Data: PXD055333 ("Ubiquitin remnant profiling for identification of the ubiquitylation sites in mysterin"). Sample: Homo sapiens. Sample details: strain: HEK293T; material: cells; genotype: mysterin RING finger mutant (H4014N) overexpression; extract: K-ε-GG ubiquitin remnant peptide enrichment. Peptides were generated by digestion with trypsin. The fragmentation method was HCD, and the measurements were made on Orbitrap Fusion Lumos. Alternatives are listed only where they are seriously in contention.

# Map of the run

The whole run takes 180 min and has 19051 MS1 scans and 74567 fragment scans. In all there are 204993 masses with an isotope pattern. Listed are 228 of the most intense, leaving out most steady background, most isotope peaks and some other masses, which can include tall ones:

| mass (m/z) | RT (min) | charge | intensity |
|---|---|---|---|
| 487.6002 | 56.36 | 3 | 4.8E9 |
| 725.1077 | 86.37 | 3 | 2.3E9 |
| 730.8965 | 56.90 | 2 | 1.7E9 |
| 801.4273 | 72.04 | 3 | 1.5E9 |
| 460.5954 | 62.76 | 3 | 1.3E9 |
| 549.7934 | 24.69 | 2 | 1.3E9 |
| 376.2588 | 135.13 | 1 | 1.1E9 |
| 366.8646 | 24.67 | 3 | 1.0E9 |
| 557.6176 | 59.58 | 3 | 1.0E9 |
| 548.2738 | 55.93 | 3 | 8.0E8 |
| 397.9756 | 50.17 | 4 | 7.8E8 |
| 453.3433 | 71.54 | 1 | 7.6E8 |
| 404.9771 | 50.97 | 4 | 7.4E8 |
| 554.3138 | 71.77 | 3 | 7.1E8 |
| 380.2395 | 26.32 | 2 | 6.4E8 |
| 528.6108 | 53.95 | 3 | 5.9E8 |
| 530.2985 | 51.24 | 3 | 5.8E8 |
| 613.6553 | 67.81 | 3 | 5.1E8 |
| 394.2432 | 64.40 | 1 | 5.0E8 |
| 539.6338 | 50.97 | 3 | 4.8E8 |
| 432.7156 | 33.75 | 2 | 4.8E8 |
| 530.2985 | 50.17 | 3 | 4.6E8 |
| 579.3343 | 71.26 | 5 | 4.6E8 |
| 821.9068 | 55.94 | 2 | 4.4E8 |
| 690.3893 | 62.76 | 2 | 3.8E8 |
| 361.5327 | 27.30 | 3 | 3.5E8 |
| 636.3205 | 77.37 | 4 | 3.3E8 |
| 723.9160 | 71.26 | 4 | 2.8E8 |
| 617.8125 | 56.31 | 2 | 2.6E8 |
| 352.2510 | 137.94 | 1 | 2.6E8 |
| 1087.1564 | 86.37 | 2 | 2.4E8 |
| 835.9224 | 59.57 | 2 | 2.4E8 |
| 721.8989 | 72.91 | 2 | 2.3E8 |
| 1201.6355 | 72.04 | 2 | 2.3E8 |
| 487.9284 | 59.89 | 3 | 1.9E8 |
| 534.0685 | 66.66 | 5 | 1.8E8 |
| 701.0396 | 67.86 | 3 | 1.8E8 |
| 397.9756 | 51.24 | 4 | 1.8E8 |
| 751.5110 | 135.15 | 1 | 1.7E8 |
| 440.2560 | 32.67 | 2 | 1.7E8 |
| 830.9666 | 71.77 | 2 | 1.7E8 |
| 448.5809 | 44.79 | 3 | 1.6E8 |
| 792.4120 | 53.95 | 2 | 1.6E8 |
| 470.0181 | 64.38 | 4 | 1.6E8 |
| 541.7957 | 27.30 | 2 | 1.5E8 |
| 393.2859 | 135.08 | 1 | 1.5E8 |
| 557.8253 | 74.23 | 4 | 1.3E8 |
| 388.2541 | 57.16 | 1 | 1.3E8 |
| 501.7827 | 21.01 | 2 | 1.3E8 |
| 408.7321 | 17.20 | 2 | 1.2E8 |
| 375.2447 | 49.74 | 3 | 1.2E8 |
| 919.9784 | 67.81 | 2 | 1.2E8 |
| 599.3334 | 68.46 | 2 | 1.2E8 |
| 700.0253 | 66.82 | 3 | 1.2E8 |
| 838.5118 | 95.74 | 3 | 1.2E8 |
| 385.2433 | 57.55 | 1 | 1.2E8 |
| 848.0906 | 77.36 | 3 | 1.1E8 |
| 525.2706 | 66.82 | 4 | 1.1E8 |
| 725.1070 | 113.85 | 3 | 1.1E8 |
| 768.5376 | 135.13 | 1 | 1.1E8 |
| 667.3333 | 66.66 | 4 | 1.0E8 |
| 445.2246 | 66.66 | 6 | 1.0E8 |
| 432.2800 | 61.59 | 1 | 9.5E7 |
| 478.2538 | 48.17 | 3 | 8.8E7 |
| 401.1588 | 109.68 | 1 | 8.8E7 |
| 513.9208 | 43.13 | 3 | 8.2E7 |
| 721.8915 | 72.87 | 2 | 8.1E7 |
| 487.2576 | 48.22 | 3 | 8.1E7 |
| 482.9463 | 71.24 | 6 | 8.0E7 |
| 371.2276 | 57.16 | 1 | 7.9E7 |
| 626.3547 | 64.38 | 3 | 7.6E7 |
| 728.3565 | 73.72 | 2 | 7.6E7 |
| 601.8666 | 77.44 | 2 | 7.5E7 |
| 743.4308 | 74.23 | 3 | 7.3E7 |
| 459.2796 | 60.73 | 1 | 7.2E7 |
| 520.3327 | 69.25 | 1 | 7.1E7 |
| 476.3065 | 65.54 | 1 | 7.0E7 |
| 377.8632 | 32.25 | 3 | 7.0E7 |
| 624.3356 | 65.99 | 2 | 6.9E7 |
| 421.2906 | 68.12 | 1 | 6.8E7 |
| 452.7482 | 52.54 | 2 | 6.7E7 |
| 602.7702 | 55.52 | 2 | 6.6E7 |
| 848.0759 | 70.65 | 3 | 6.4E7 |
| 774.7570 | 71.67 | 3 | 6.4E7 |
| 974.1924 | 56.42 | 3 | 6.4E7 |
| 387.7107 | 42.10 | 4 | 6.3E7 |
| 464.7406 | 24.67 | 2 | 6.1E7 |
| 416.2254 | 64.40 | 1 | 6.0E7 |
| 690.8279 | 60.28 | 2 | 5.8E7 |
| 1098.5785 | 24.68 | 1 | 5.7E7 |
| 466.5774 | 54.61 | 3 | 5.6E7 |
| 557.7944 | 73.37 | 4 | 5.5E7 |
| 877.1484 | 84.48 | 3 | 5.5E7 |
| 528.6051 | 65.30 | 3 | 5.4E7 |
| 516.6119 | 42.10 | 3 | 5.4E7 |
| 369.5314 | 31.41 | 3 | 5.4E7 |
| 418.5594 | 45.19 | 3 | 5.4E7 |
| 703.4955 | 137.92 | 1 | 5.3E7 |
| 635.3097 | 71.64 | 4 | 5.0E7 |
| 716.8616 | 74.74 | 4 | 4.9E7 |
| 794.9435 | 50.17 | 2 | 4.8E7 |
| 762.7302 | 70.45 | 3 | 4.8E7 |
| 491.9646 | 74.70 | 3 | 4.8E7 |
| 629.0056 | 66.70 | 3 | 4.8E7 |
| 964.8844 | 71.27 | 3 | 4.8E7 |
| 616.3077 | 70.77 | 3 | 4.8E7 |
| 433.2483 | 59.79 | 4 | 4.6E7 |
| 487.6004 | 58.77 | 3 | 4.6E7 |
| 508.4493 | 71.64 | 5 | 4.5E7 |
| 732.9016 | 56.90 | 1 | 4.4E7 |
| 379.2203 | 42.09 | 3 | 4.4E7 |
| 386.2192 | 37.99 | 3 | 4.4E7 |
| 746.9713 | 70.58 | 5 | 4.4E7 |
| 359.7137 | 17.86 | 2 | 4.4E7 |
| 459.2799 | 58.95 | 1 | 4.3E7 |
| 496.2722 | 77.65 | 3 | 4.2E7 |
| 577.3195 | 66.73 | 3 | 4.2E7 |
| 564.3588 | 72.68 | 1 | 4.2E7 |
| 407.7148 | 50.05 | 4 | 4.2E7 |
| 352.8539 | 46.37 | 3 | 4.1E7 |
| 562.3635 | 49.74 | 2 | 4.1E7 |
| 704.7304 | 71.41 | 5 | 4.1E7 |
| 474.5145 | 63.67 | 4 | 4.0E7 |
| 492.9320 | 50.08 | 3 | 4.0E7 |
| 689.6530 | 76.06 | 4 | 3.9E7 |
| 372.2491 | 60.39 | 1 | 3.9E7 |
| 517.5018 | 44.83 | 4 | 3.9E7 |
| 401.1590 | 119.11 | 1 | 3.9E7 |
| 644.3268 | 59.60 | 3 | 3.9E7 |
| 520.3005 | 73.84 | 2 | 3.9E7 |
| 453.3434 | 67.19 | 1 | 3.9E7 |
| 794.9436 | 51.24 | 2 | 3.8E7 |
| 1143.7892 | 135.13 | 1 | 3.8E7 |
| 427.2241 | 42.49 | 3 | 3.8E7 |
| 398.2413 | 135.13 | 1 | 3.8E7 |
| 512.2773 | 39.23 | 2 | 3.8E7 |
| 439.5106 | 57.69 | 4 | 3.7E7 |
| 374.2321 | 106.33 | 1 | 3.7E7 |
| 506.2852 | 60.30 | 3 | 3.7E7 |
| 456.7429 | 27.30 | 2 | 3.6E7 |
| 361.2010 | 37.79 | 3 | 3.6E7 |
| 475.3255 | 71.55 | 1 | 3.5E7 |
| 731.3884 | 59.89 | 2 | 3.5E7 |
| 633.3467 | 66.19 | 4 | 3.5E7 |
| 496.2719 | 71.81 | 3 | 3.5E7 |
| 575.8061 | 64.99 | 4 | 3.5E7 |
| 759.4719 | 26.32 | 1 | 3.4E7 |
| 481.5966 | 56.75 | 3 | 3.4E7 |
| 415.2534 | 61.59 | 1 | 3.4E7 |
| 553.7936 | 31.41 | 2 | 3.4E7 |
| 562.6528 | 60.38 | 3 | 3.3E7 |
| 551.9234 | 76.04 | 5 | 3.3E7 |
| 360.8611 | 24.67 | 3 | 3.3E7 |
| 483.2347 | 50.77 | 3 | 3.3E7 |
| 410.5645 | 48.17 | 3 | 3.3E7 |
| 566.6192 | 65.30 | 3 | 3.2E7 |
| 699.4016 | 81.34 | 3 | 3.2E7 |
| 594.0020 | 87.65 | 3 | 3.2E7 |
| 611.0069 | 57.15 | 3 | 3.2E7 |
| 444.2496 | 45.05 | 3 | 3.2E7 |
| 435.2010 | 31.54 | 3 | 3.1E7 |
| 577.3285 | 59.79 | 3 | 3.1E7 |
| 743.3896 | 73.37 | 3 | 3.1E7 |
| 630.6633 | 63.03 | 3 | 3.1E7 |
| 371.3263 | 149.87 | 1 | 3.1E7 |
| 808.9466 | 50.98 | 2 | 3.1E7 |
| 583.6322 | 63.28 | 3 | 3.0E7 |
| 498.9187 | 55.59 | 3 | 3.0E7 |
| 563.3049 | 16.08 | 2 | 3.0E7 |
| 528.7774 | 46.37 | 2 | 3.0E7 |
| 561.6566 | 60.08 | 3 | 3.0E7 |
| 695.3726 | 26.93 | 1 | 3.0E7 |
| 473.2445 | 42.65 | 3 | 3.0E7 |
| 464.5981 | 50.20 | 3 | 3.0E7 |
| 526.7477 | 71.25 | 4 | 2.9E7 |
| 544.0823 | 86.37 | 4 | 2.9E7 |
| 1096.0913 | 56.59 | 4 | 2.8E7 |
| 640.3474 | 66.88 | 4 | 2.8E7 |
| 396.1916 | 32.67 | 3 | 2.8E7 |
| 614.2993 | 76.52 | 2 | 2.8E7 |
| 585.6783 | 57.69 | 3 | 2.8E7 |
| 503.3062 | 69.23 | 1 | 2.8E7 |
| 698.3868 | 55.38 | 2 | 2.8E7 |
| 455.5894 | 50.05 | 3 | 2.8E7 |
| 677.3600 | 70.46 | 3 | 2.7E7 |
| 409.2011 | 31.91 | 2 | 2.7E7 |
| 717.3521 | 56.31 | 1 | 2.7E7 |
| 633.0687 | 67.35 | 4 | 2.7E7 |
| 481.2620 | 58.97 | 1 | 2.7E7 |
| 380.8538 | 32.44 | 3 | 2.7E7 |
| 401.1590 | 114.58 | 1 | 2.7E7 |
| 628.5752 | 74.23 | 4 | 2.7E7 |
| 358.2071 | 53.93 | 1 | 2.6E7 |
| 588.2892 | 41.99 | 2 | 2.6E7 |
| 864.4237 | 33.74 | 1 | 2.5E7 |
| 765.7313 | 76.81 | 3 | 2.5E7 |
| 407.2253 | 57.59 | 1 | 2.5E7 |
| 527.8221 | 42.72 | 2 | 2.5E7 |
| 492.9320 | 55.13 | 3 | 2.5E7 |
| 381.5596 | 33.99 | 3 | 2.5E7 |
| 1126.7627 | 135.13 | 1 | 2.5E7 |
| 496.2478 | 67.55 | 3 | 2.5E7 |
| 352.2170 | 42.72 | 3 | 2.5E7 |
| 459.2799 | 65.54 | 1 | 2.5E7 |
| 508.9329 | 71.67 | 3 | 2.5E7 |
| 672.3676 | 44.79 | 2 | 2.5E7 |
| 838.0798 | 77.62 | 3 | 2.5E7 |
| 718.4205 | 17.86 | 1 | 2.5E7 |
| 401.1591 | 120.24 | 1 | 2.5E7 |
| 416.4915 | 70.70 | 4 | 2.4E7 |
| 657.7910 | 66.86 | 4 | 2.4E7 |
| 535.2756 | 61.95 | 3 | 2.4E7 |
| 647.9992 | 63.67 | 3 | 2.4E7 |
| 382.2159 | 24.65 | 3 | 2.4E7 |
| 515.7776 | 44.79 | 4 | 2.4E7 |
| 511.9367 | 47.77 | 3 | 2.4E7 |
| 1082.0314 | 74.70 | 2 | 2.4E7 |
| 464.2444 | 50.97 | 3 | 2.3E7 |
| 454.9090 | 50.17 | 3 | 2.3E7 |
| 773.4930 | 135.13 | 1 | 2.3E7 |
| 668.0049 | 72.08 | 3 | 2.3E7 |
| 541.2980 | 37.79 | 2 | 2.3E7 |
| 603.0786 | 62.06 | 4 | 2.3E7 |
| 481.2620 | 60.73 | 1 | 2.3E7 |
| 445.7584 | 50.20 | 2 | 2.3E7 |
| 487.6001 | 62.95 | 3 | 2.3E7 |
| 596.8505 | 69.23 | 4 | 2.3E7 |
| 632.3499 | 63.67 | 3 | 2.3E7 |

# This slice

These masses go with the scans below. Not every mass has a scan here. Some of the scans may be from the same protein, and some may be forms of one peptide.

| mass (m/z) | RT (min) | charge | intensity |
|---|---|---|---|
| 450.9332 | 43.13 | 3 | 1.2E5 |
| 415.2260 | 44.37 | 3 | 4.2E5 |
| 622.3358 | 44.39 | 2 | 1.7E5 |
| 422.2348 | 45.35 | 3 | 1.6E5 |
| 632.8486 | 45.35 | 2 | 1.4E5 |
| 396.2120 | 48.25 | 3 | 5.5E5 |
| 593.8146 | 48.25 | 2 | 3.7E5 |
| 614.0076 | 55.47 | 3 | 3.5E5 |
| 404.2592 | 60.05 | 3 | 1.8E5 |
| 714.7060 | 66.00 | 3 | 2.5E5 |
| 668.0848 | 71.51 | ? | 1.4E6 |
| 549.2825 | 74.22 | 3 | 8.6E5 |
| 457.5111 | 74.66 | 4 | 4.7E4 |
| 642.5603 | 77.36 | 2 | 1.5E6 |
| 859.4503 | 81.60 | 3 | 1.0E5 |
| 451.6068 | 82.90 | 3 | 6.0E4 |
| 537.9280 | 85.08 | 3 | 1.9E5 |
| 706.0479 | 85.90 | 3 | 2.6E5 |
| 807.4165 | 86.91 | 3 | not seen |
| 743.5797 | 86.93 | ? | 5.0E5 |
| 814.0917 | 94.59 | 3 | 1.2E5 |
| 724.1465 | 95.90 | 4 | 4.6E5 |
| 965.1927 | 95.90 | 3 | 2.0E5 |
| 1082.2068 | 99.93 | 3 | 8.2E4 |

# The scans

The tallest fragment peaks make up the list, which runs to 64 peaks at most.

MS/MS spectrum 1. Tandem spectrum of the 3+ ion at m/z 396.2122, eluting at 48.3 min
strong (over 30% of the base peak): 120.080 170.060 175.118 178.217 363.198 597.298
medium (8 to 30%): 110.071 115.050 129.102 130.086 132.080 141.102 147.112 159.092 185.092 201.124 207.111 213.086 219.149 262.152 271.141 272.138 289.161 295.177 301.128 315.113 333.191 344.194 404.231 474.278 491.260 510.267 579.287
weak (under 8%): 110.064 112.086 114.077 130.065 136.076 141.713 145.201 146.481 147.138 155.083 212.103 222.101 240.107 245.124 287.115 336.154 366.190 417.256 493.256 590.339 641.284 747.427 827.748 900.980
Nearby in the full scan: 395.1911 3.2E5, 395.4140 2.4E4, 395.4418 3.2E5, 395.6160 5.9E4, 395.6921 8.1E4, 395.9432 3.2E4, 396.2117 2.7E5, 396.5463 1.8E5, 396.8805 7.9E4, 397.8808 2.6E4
Identified fragments: imm. R-NH3 112.086, imm. F 120.080, y1 175.118, y2-NH3 245.124, y2 262.152, internal SFT 336.154, b2 344.194, y3 363.198, b3 491.260, y4 510.267, y5-H2O 579.287, y5 597.298
Peptide call: TK[GG]FVSFTSR
Certainty: high, 99%
Protein: Ephexin-1 (NGEF, Q8N5V2)

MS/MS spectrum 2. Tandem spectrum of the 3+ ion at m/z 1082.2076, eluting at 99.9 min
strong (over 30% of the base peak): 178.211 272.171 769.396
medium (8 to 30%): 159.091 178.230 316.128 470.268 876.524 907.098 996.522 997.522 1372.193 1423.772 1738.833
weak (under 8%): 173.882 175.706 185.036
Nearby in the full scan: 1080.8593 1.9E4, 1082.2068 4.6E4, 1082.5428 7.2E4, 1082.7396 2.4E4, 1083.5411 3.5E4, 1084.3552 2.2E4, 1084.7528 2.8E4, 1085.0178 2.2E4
Identified fragments: imm. W 159.091, y2 272.171, b2 316.128, y6 769.396, y8 996.522, y8 isotope 997.522, y14 1738.833
Peptide call: WEWPNPVLLK[GG]QPEEC[Carbamidomethyl]NLNLPVWDPR selected as M+1
Certainty: low, 55%
Lower-ranked matches: other (low, 45%)
Protein: Poly(A) polymerase alpha (PAPOLA, P51003), if the peptide is right

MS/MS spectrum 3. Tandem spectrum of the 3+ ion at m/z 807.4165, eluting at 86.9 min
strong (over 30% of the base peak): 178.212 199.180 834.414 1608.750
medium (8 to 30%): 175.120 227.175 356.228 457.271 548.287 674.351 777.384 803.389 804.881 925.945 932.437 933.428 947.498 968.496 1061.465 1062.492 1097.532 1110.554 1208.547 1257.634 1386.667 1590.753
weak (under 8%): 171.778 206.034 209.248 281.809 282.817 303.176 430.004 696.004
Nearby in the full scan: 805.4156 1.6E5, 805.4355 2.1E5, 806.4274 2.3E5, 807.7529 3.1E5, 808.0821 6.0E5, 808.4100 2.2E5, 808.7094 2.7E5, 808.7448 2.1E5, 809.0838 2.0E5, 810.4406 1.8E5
Identified fragments: y1 175.120, a2 199.180, b2 227.175, y2 303.176, internal LK[GG] 356.228, b4 457.271, internal PFGVF 548.287, y5 674.351, y6 803.389, y13++ 804.881, y14++ 925.945, y7 932.437, y8 1061.465, y17++ 1097.532, y9 1208.547, y13-H2O 1590.753, y13 1608.750
Peptide call: LIETLK[GG]PFGVFEEEEELQR
Certainty: high, 99%
Protein: Poly(A) polymerase alpha (PAPOLA, P51003)

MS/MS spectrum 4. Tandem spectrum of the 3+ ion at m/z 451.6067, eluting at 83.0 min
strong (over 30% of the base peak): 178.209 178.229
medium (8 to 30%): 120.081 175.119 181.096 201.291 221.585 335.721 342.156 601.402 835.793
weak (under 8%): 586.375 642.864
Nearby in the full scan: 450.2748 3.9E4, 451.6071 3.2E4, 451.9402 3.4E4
Identified fragments: imm. F 120.081, y1 175.119, b3 342.156, y5 601.402
Peptide call: GHFPLSITLVLR
Certainty: fairly high, 90%
Protein: Probable ATP-dependent RNA helicase DDX60 (DDX60, Q8IY21)

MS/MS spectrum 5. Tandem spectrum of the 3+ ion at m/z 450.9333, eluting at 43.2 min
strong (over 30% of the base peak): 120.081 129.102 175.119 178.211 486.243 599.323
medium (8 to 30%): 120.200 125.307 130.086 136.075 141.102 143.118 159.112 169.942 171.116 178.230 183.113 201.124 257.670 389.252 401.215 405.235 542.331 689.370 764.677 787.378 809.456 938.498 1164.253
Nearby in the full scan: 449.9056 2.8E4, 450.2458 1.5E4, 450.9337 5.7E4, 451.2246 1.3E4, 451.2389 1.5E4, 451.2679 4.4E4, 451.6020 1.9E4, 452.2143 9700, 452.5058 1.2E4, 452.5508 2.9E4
Identified fragments: y1 175.119, y7++ 405.235, y4 486.243, b4 542.331, y5 599.323, y7 809.456
Peptide call: IK[GG]SVPIISHSR
Certainty: fairly high, 90%
Protein: Ephexin-1 (NGEF, Q8N5V2)

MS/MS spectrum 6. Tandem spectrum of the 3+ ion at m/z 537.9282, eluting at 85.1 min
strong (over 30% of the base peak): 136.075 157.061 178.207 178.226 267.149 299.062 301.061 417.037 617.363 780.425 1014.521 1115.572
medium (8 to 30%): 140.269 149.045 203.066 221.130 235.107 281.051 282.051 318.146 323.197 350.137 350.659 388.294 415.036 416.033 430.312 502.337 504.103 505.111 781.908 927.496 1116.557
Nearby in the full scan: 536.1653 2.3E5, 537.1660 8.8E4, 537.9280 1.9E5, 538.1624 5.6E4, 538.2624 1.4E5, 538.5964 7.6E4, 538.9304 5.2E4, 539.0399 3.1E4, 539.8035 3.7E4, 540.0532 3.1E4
Identified fragments: imm. Y 136.075, b2 203.066, b3 350.137, y3 502.337, y4 617.363, y5 780.425, y6 927.496, y7 1014.521, y8 1115.572
Peptide call: SDFFTSFYDK[GG]LK
Certainty: fairly high, 90%
Lower-ranked matches: SDFFTSFYDKLK[GG] (very low, 10%)
Same sequence; the site is what is uncertain.
Protein: Poly(A) polymerase alpha (PAPOLA, P51003)

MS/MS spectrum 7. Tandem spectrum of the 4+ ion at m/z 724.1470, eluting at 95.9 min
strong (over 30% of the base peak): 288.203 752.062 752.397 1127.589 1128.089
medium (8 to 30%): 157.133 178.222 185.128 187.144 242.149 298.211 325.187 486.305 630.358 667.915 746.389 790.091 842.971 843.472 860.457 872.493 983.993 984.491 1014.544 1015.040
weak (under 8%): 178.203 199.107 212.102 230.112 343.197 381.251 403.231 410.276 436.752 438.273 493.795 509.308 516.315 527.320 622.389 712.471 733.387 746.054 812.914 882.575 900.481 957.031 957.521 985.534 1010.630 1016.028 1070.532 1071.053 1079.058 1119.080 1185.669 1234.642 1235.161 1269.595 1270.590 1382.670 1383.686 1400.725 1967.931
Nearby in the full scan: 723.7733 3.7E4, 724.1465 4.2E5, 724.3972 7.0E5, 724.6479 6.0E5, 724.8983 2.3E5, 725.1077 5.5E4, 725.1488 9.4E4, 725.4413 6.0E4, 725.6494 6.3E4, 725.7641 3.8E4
Identified fragments: a2 157.133, b2 185.128, y2 288.203, b3 298.211, internal LQT-H2O 325.187, internal LQT 343.197, y3 403.231, y6++ 436.752, b5-H2O 509.308, y4 516.315, b5 527.320, b6-H2O 622.389, y5 630.358, y18+++ 752.062, y18+++ isotope 752.397, y13++ 842.971, y13++ isotope 843.472, y6 872.493, y14++ 900.481, y15++ 957.031, y16++ 1014.544, y16++ isotope 1015.040, y17++ 1079.058, y18-NH3++ 1119.080, y18++ 1127.589, y18++ isotope 1128.089, y20++ 1234.642
Peptide call: LALQTIPEDLDLRDDSLLK[GG]NLDIR
Certainty: high, 99%
Protein: Poly(A) polymerase alpha (PAPOLA, P51003) (or a close relative)

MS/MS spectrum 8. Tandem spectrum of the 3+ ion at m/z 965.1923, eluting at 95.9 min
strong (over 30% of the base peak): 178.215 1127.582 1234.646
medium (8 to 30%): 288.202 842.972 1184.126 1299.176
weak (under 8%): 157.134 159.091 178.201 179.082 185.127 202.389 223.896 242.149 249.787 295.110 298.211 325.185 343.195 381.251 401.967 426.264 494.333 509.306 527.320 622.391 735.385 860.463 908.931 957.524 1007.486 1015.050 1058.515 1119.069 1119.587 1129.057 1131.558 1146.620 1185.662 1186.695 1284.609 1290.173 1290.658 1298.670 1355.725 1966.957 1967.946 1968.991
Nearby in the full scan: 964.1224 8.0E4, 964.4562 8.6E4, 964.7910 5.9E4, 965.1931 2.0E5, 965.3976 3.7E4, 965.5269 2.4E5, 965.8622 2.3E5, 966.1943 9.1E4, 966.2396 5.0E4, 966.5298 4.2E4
Same neutral mass as scan 7, in a different charge state and at about the same time. Shared peaks include that scan's b2, b3, b5, y2, y13++, y18++ and y20++.
Identified fragments: a2 157.134, b2 185.127, internal LQ 242.149, y2 288.202, b3 298.211, internal LQT-H2O 325.185, internal LQT 343.195, b4 426.264, b5-H2O 509.306, b5 527.320, b6-H2O 622.391, y13++ 842.972, y18-NH3++ 1119.069, y18++ 1127.582, y19++ 1184.126, y20++ 1234.646, y21-NH3++ 1290.173, y21++ 1298.670, y21++ isotope 1299.176
Peptide call: LALQTIPEDLDLRDDSLLK[GG]NLDIR
Certainty: fairly high, 90%
Protein: Poly(A) polymerase alpha (PAPOLA, P51003) (or a close relative)

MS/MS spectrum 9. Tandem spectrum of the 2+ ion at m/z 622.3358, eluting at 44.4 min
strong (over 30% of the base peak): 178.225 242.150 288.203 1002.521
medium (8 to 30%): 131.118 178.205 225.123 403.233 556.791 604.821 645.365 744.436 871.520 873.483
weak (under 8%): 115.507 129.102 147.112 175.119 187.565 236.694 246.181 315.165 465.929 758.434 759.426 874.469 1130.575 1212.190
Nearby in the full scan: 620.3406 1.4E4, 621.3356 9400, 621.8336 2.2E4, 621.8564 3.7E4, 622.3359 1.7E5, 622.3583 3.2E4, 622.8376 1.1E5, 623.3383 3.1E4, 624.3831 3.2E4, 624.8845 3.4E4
Identified fragments: y1 175.119, b2-NH3 225.123, b2 242.150, y2 288.203, y3 403.233, y8-H2O++ 556.791, y4 645.365, y5 744.436, y6 873.483, y7 1002.521, y8 1130.575
Peptide call: LQEEVK[GG]DLR
Certainty: high, 99%
Protein: Poly(A) polymerase alpha (PAPOLA, P51003) (or a close relative)

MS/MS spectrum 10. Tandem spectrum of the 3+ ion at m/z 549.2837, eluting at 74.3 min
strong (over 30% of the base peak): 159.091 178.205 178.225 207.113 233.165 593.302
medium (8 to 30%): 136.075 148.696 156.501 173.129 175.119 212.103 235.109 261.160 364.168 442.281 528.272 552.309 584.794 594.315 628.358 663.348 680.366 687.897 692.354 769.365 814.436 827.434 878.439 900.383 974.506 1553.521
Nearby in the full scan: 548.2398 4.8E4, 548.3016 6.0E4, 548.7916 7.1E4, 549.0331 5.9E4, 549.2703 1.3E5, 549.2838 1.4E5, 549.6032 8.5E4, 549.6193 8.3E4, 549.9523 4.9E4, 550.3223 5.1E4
Identified fragments: imm. Y 136.075, a2 233.165, b2 261.160, y3 552.309, y8-NH3++ 584.794, y8++ 593.302, y4-NH3 663.348, y4 680.366, y5 827.434, y6 974.506
Peptide call: LFEAPNFFQK[GG]YK
Certainty: low, 60%
Lower-ranked matches: LFEAPNFFQKYK[GG] (very low, 35%)
Same sequence; the site is what is uncertain.
Protein: Poly(A) polymerase alpha (PAPOLA, P51003)

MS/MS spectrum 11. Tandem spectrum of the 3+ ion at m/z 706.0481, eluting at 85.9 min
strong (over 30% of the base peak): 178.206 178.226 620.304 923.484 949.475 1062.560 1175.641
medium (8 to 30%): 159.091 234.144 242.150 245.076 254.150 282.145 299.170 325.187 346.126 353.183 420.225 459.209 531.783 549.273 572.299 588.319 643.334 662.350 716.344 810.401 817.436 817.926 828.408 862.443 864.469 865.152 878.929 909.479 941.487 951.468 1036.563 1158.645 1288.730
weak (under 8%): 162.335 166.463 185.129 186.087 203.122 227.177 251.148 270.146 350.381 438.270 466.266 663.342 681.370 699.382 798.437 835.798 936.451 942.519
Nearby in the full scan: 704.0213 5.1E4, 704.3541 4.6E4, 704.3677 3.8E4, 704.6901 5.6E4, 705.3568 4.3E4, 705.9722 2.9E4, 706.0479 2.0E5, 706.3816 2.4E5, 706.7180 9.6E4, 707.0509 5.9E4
Identified fragments: imm. W 159.091, internal LA 185.129, b2 186.087, internal IL 227.177, y2 234.144, internal GLA 242.150, internal DE 245.076, b3-NH3 282.145, b3 299.170, internal TDE 346.126, b4-NH3 353.183, y3 420.225, internal ITDE 459.209, b5-NH3 466.266, y8++ 531.783, y4 549.273, y9++ 588.319, y5 620.304, b7-H2O 681.370, b8-H2O 810.401, y13++ 817.436, b8 828.408, y6 862.443, y15++ 909.479, b9-H2O 923.484, b9 941.487, y7 949.475, b10-H2O 1036.563, y8 1062.560, y9 1175.641, y10 1288.730
Peptide call: QGLAITDEILLSK[GG]AEWSK
Certainty: high, 99%
Protein: Poly(A) polymerase alpha (PAPOLA, P51003)

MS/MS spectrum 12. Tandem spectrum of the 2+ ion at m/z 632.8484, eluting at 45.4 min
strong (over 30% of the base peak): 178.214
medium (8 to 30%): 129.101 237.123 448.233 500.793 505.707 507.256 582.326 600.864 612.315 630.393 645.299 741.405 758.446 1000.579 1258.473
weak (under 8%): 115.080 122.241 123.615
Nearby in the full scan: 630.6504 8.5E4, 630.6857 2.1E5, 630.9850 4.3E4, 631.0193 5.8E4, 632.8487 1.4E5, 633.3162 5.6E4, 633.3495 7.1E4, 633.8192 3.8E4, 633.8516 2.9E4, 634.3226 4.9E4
Identified fragments: y1-H2O 129.101, a2 237.123, y7++ 500.793, b3 507.256, y8++ 582.326, y6-NH3 741.405, y6 758.446, y7 1000.579
Peptide call: TYK[GG]QLLQEK
Certainty: high, 99%
Protein: Ephexin-1 (NGEF, Q8N5V2)

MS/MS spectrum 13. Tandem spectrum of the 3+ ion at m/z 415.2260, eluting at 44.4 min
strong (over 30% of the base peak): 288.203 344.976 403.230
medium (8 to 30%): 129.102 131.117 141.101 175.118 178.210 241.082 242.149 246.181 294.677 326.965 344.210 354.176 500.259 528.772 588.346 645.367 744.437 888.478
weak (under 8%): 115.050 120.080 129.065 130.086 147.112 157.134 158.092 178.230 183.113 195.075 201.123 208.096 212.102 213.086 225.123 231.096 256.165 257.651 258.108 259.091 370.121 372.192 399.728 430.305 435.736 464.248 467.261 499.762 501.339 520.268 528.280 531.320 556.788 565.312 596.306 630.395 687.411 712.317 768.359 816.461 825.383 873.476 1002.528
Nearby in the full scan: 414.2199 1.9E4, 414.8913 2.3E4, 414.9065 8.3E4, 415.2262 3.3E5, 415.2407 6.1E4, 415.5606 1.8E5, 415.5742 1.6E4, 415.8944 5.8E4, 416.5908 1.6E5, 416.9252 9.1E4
Same neutral mass as scan 9, in a different charge state and at about the same time. Shared peaks include that scan's b2, y1, y2, y3, y4, y5, y6 and y7.
Identified fragments: y1-NH3 158.092, y1 175.118, b2-NH3 225.123, b2 242.149, y2 288.203, y3 403.230, y8-H2O++ 556.788, y4 645.367, y5 744.437, y6 873.476, y7 1002.528
Peptide call: LQEEVK[GG]DLR
Certainty: high, 99%
Protein: Poly(A) polymerase alpha (PAPOLA, P51003) (or a close relative)

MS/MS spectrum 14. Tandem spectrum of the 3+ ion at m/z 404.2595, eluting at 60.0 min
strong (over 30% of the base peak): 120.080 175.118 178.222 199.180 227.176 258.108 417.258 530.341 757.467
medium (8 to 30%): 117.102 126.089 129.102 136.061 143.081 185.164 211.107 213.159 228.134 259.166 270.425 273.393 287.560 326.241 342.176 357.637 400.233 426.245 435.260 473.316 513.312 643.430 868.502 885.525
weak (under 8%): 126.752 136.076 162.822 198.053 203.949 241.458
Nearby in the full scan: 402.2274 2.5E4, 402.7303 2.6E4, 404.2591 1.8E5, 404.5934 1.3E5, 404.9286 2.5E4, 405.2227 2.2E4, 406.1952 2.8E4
Identified fragments: y1 175.118, internal LV-CO 185.164, a2 199.180, internal LV 213.159, b2 227.176, internal VQ 228.134, b3 326.241, internal VQN 342.176, y2-NH3 400.233, y2 417.258, y3-NH3 513.312, y3 530.341, y4 643.430, y5 757.467, y6-NH3 868.502, y6 885.525
Peptide call: LLVQNILK[GG]R
Certainty: high, 99%
Protein: Ephexin-1 (NGEF, Q8N5V2)

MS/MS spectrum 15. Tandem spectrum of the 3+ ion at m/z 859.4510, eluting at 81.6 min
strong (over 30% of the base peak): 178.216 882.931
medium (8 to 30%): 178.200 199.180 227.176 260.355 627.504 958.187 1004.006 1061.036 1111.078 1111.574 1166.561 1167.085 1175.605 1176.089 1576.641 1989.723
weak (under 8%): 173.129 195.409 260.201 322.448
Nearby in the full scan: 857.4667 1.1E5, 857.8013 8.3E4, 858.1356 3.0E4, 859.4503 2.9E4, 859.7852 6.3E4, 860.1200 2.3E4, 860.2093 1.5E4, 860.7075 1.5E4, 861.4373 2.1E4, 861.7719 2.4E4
Against scan 3, this peptide measures about 156.10 Da heavier. Recurring here: that scan's b2. Moved by the same mass, divided by the ion's charge: scan 3's y13++ to 882.931 (y14++ here), y14++ to 1004.006 (y15++ here), y17++ to 1175.605 (y18++ here).
Identified fragments: a2 199.180, b2 227.176, y14++ 882.931, y15++ 1004.006, y17++ 1111.078, y17++ isotope 1111.574, y18-H2O++ 1166.561, y18-NH3++ 1167.085, y18++ 1175.605
Peptide call: LIETLK[GG]PFGVFEEEEELQRR
Certainty: low, 60%
Lower-ranked matches: other (low, 40%)
Protein: Poly(A) polymerase alpha (PAPOLA, P51003), if the peptide is right

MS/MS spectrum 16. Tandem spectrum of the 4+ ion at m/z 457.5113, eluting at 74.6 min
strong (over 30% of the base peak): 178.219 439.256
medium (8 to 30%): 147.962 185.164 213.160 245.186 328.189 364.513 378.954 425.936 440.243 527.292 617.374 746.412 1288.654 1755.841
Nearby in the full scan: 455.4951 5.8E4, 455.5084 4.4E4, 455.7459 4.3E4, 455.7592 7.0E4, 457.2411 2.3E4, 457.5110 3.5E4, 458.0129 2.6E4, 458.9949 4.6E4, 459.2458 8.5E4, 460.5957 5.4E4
Identified fragments: b4 527.292, y4 617.374, y5 746.412
Peptide call: QRLEWVGLVESK[GG]IR
Certainty: low, 60%
Lower-ranked matches: other (low, 40%)
Protein: Poly(A) polymerase alpha (PAPOLA, P51003), if the peptide is right

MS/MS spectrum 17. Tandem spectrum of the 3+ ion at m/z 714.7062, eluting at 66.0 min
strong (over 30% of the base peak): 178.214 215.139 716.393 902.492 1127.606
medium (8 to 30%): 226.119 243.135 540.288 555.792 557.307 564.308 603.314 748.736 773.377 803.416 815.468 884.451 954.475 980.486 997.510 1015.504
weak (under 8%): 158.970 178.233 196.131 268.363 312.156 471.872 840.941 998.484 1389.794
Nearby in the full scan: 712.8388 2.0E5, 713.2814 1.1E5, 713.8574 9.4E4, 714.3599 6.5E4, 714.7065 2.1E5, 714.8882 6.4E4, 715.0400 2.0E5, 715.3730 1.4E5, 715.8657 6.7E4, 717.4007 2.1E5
Identified fragments: a2 215.139, internal PQ 226.119, b2 243.135, b3-H2O 312.156, y11-NH3++ 555.792, internal SK[GG]NL 557.307, y11++ 564.308, y6 603.314, y7 716.393, y8 815.468, y9 902.492, b8-H2O 997.510, b18++ 998.484, b8 1015.504, y11 1127.606
Peptide call: EISESK[GG]NLPQSVIENVGGK
Certainty: fairly high, 90%
Protein: Poly(A) polymerase alpha (PAPOLA, P51003)

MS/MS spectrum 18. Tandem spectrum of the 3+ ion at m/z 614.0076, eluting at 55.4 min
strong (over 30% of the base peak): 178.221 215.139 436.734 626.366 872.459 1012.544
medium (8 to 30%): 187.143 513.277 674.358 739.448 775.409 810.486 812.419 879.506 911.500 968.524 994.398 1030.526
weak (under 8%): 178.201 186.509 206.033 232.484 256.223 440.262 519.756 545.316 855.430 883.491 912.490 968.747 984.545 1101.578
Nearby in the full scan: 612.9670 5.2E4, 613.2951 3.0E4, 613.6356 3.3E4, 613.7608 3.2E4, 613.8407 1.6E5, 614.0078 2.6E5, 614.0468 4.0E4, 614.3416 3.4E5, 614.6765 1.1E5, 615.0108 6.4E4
Identified fragments: y6++ 436.734, b8-H2O++ 440.262, b4 513.277, y3 545.316, b5 626.366, y4 674.358, b6 739.448, y5 775.409, b7 810.486, y6-NH3 855.430, y6 872.459, b8-H2O 879.506, y8 1030.526, y9 1101.578
Peptide call: HYIVLLASAPTEK[GG]QR
Certainty: high, 99%
Protein: Poly(A) polymerase alpha (PAPOLA, P51003)

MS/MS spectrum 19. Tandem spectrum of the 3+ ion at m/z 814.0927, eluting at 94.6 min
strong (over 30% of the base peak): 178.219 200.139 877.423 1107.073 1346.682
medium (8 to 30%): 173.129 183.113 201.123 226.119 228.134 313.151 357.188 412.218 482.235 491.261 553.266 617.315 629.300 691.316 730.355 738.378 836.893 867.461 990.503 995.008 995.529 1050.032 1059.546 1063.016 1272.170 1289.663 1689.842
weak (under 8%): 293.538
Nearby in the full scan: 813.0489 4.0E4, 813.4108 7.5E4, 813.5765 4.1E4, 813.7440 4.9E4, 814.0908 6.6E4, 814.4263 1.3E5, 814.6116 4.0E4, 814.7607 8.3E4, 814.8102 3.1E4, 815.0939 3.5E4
Identified fragments: a2 200.139, internal PQ 226.119, b2 228.134, internal PQS 313.151, internal GGK[GG] 357.188, internal PQSV 412.218, y4 482.235, y5 629.300, y6 730.355, y19+++ 738.378, y7 877.423, y8 990.503, y18-NH3++ 1050.032, y19++ 1107.073, y10 1289.663, y11 1346.682
Peptide call: NLPQSVIENVGGK[GG]IFTFGSYR
Certainty: fairly high, 90%
Protein: Poly(A) polymerase alpha (PAPOLA, P51003)

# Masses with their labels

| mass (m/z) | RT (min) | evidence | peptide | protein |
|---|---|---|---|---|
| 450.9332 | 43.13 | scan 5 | IK[GG]SVPIISHSR | NGEF |
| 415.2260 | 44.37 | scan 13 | LQEEVK[GG]DLR | PAPOLA (or a close relative) |
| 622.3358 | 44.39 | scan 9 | LQEEVK[GG]DLR | PAPOLA (or a close relative) |
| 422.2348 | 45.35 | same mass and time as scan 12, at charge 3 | TYK[GG]QLLQEK | NGEF |
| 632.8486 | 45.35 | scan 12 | TYK[GG]QLLQEK | NGEF |
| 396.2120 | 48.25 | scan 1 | TK[GG]FVSFTSR | NGEF |
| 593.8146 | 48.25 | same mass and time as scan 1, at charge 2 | TK[GG]FVSFTSR | NGEF |
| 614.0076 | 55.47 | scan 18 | HYIVLLASAPTEK[GG]QR | PAPOLA |
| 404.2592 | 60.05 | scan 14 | LLVQNILK[GG]R | NGEF |
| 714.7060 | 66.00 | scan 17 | EISESK[GG]NLPQSVIENVGGK | PAPOLA |
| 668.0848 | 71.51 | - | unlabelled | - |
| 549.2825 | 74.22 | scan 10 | LFEAPNFFQK[GG]YK (site uncertain) | PAPOLA |
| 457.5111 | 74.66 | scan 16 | QRLEWVGLVESK[GG]IR (uncertain) | PAPOLA, if the peptide is right |
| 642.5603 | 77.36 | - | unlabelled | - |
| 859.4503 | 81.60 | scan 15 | LIETLK[GG]PFGVFEEEEELQRR (uncertain) | PAPOLA, if the peptide is right |
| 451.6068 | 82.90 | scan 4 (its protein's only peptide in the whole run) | GHFPLSITLVLR | DDX60 (rests on one peptide) |
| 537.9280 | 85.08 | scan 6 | SDFFTSFYDK[GG]LK (site uncertain) | PAPOLA |
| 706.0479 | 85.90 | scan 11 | QGLAITDEILLSK[GG]AEWSK | PAPOLA |
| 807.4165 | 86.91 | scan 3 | LIETLK[GG]PFGVFEEEEELQR | PAPOLA |
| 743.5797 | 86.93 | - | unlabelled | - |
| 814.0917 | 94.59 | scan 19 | NLPQSVIENVGGK[GG]IFTFGSYR | PAPOLA |
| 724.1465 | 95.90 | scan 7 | LALQTIPEDLDLRDDSLLK[GG]NLDIR | PAPOLA (or a close relative) |
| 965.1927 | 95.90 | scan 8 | LALQTIPEDLDLRDDSLLK[GG]NLDIR | PAPOLA (or a close relative) |
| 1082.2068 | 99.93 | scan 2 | WEWPNPVLLK[GG]QPEEC[Carbamidomethyl]NLNLPVWDPR selected as M+1 (uncertain) | PAPOLA, if the peptide is right |

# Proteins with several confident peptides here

- Scans 1, 5, 12 and 14: 4 peptides of Ephexin-1 (NGEF, Q8N5V2). These scans cover residues 376-384, 421-429, 478-488 and 602-610 of its 710 residues.
- Scans 3, 6, 7, 8, 9, 10, 11, 13, 17, 18 and 19: 9 peptides of Poly(A) polymerase alpha (PAPOLA, P51003). These scans cover residues 42-60, 78-104, 127-147, 173-196 and 343-387 of its 745 residues. 2 of the peptides could also come from a close relative. Scans 2, 15 and 16 may belong here too.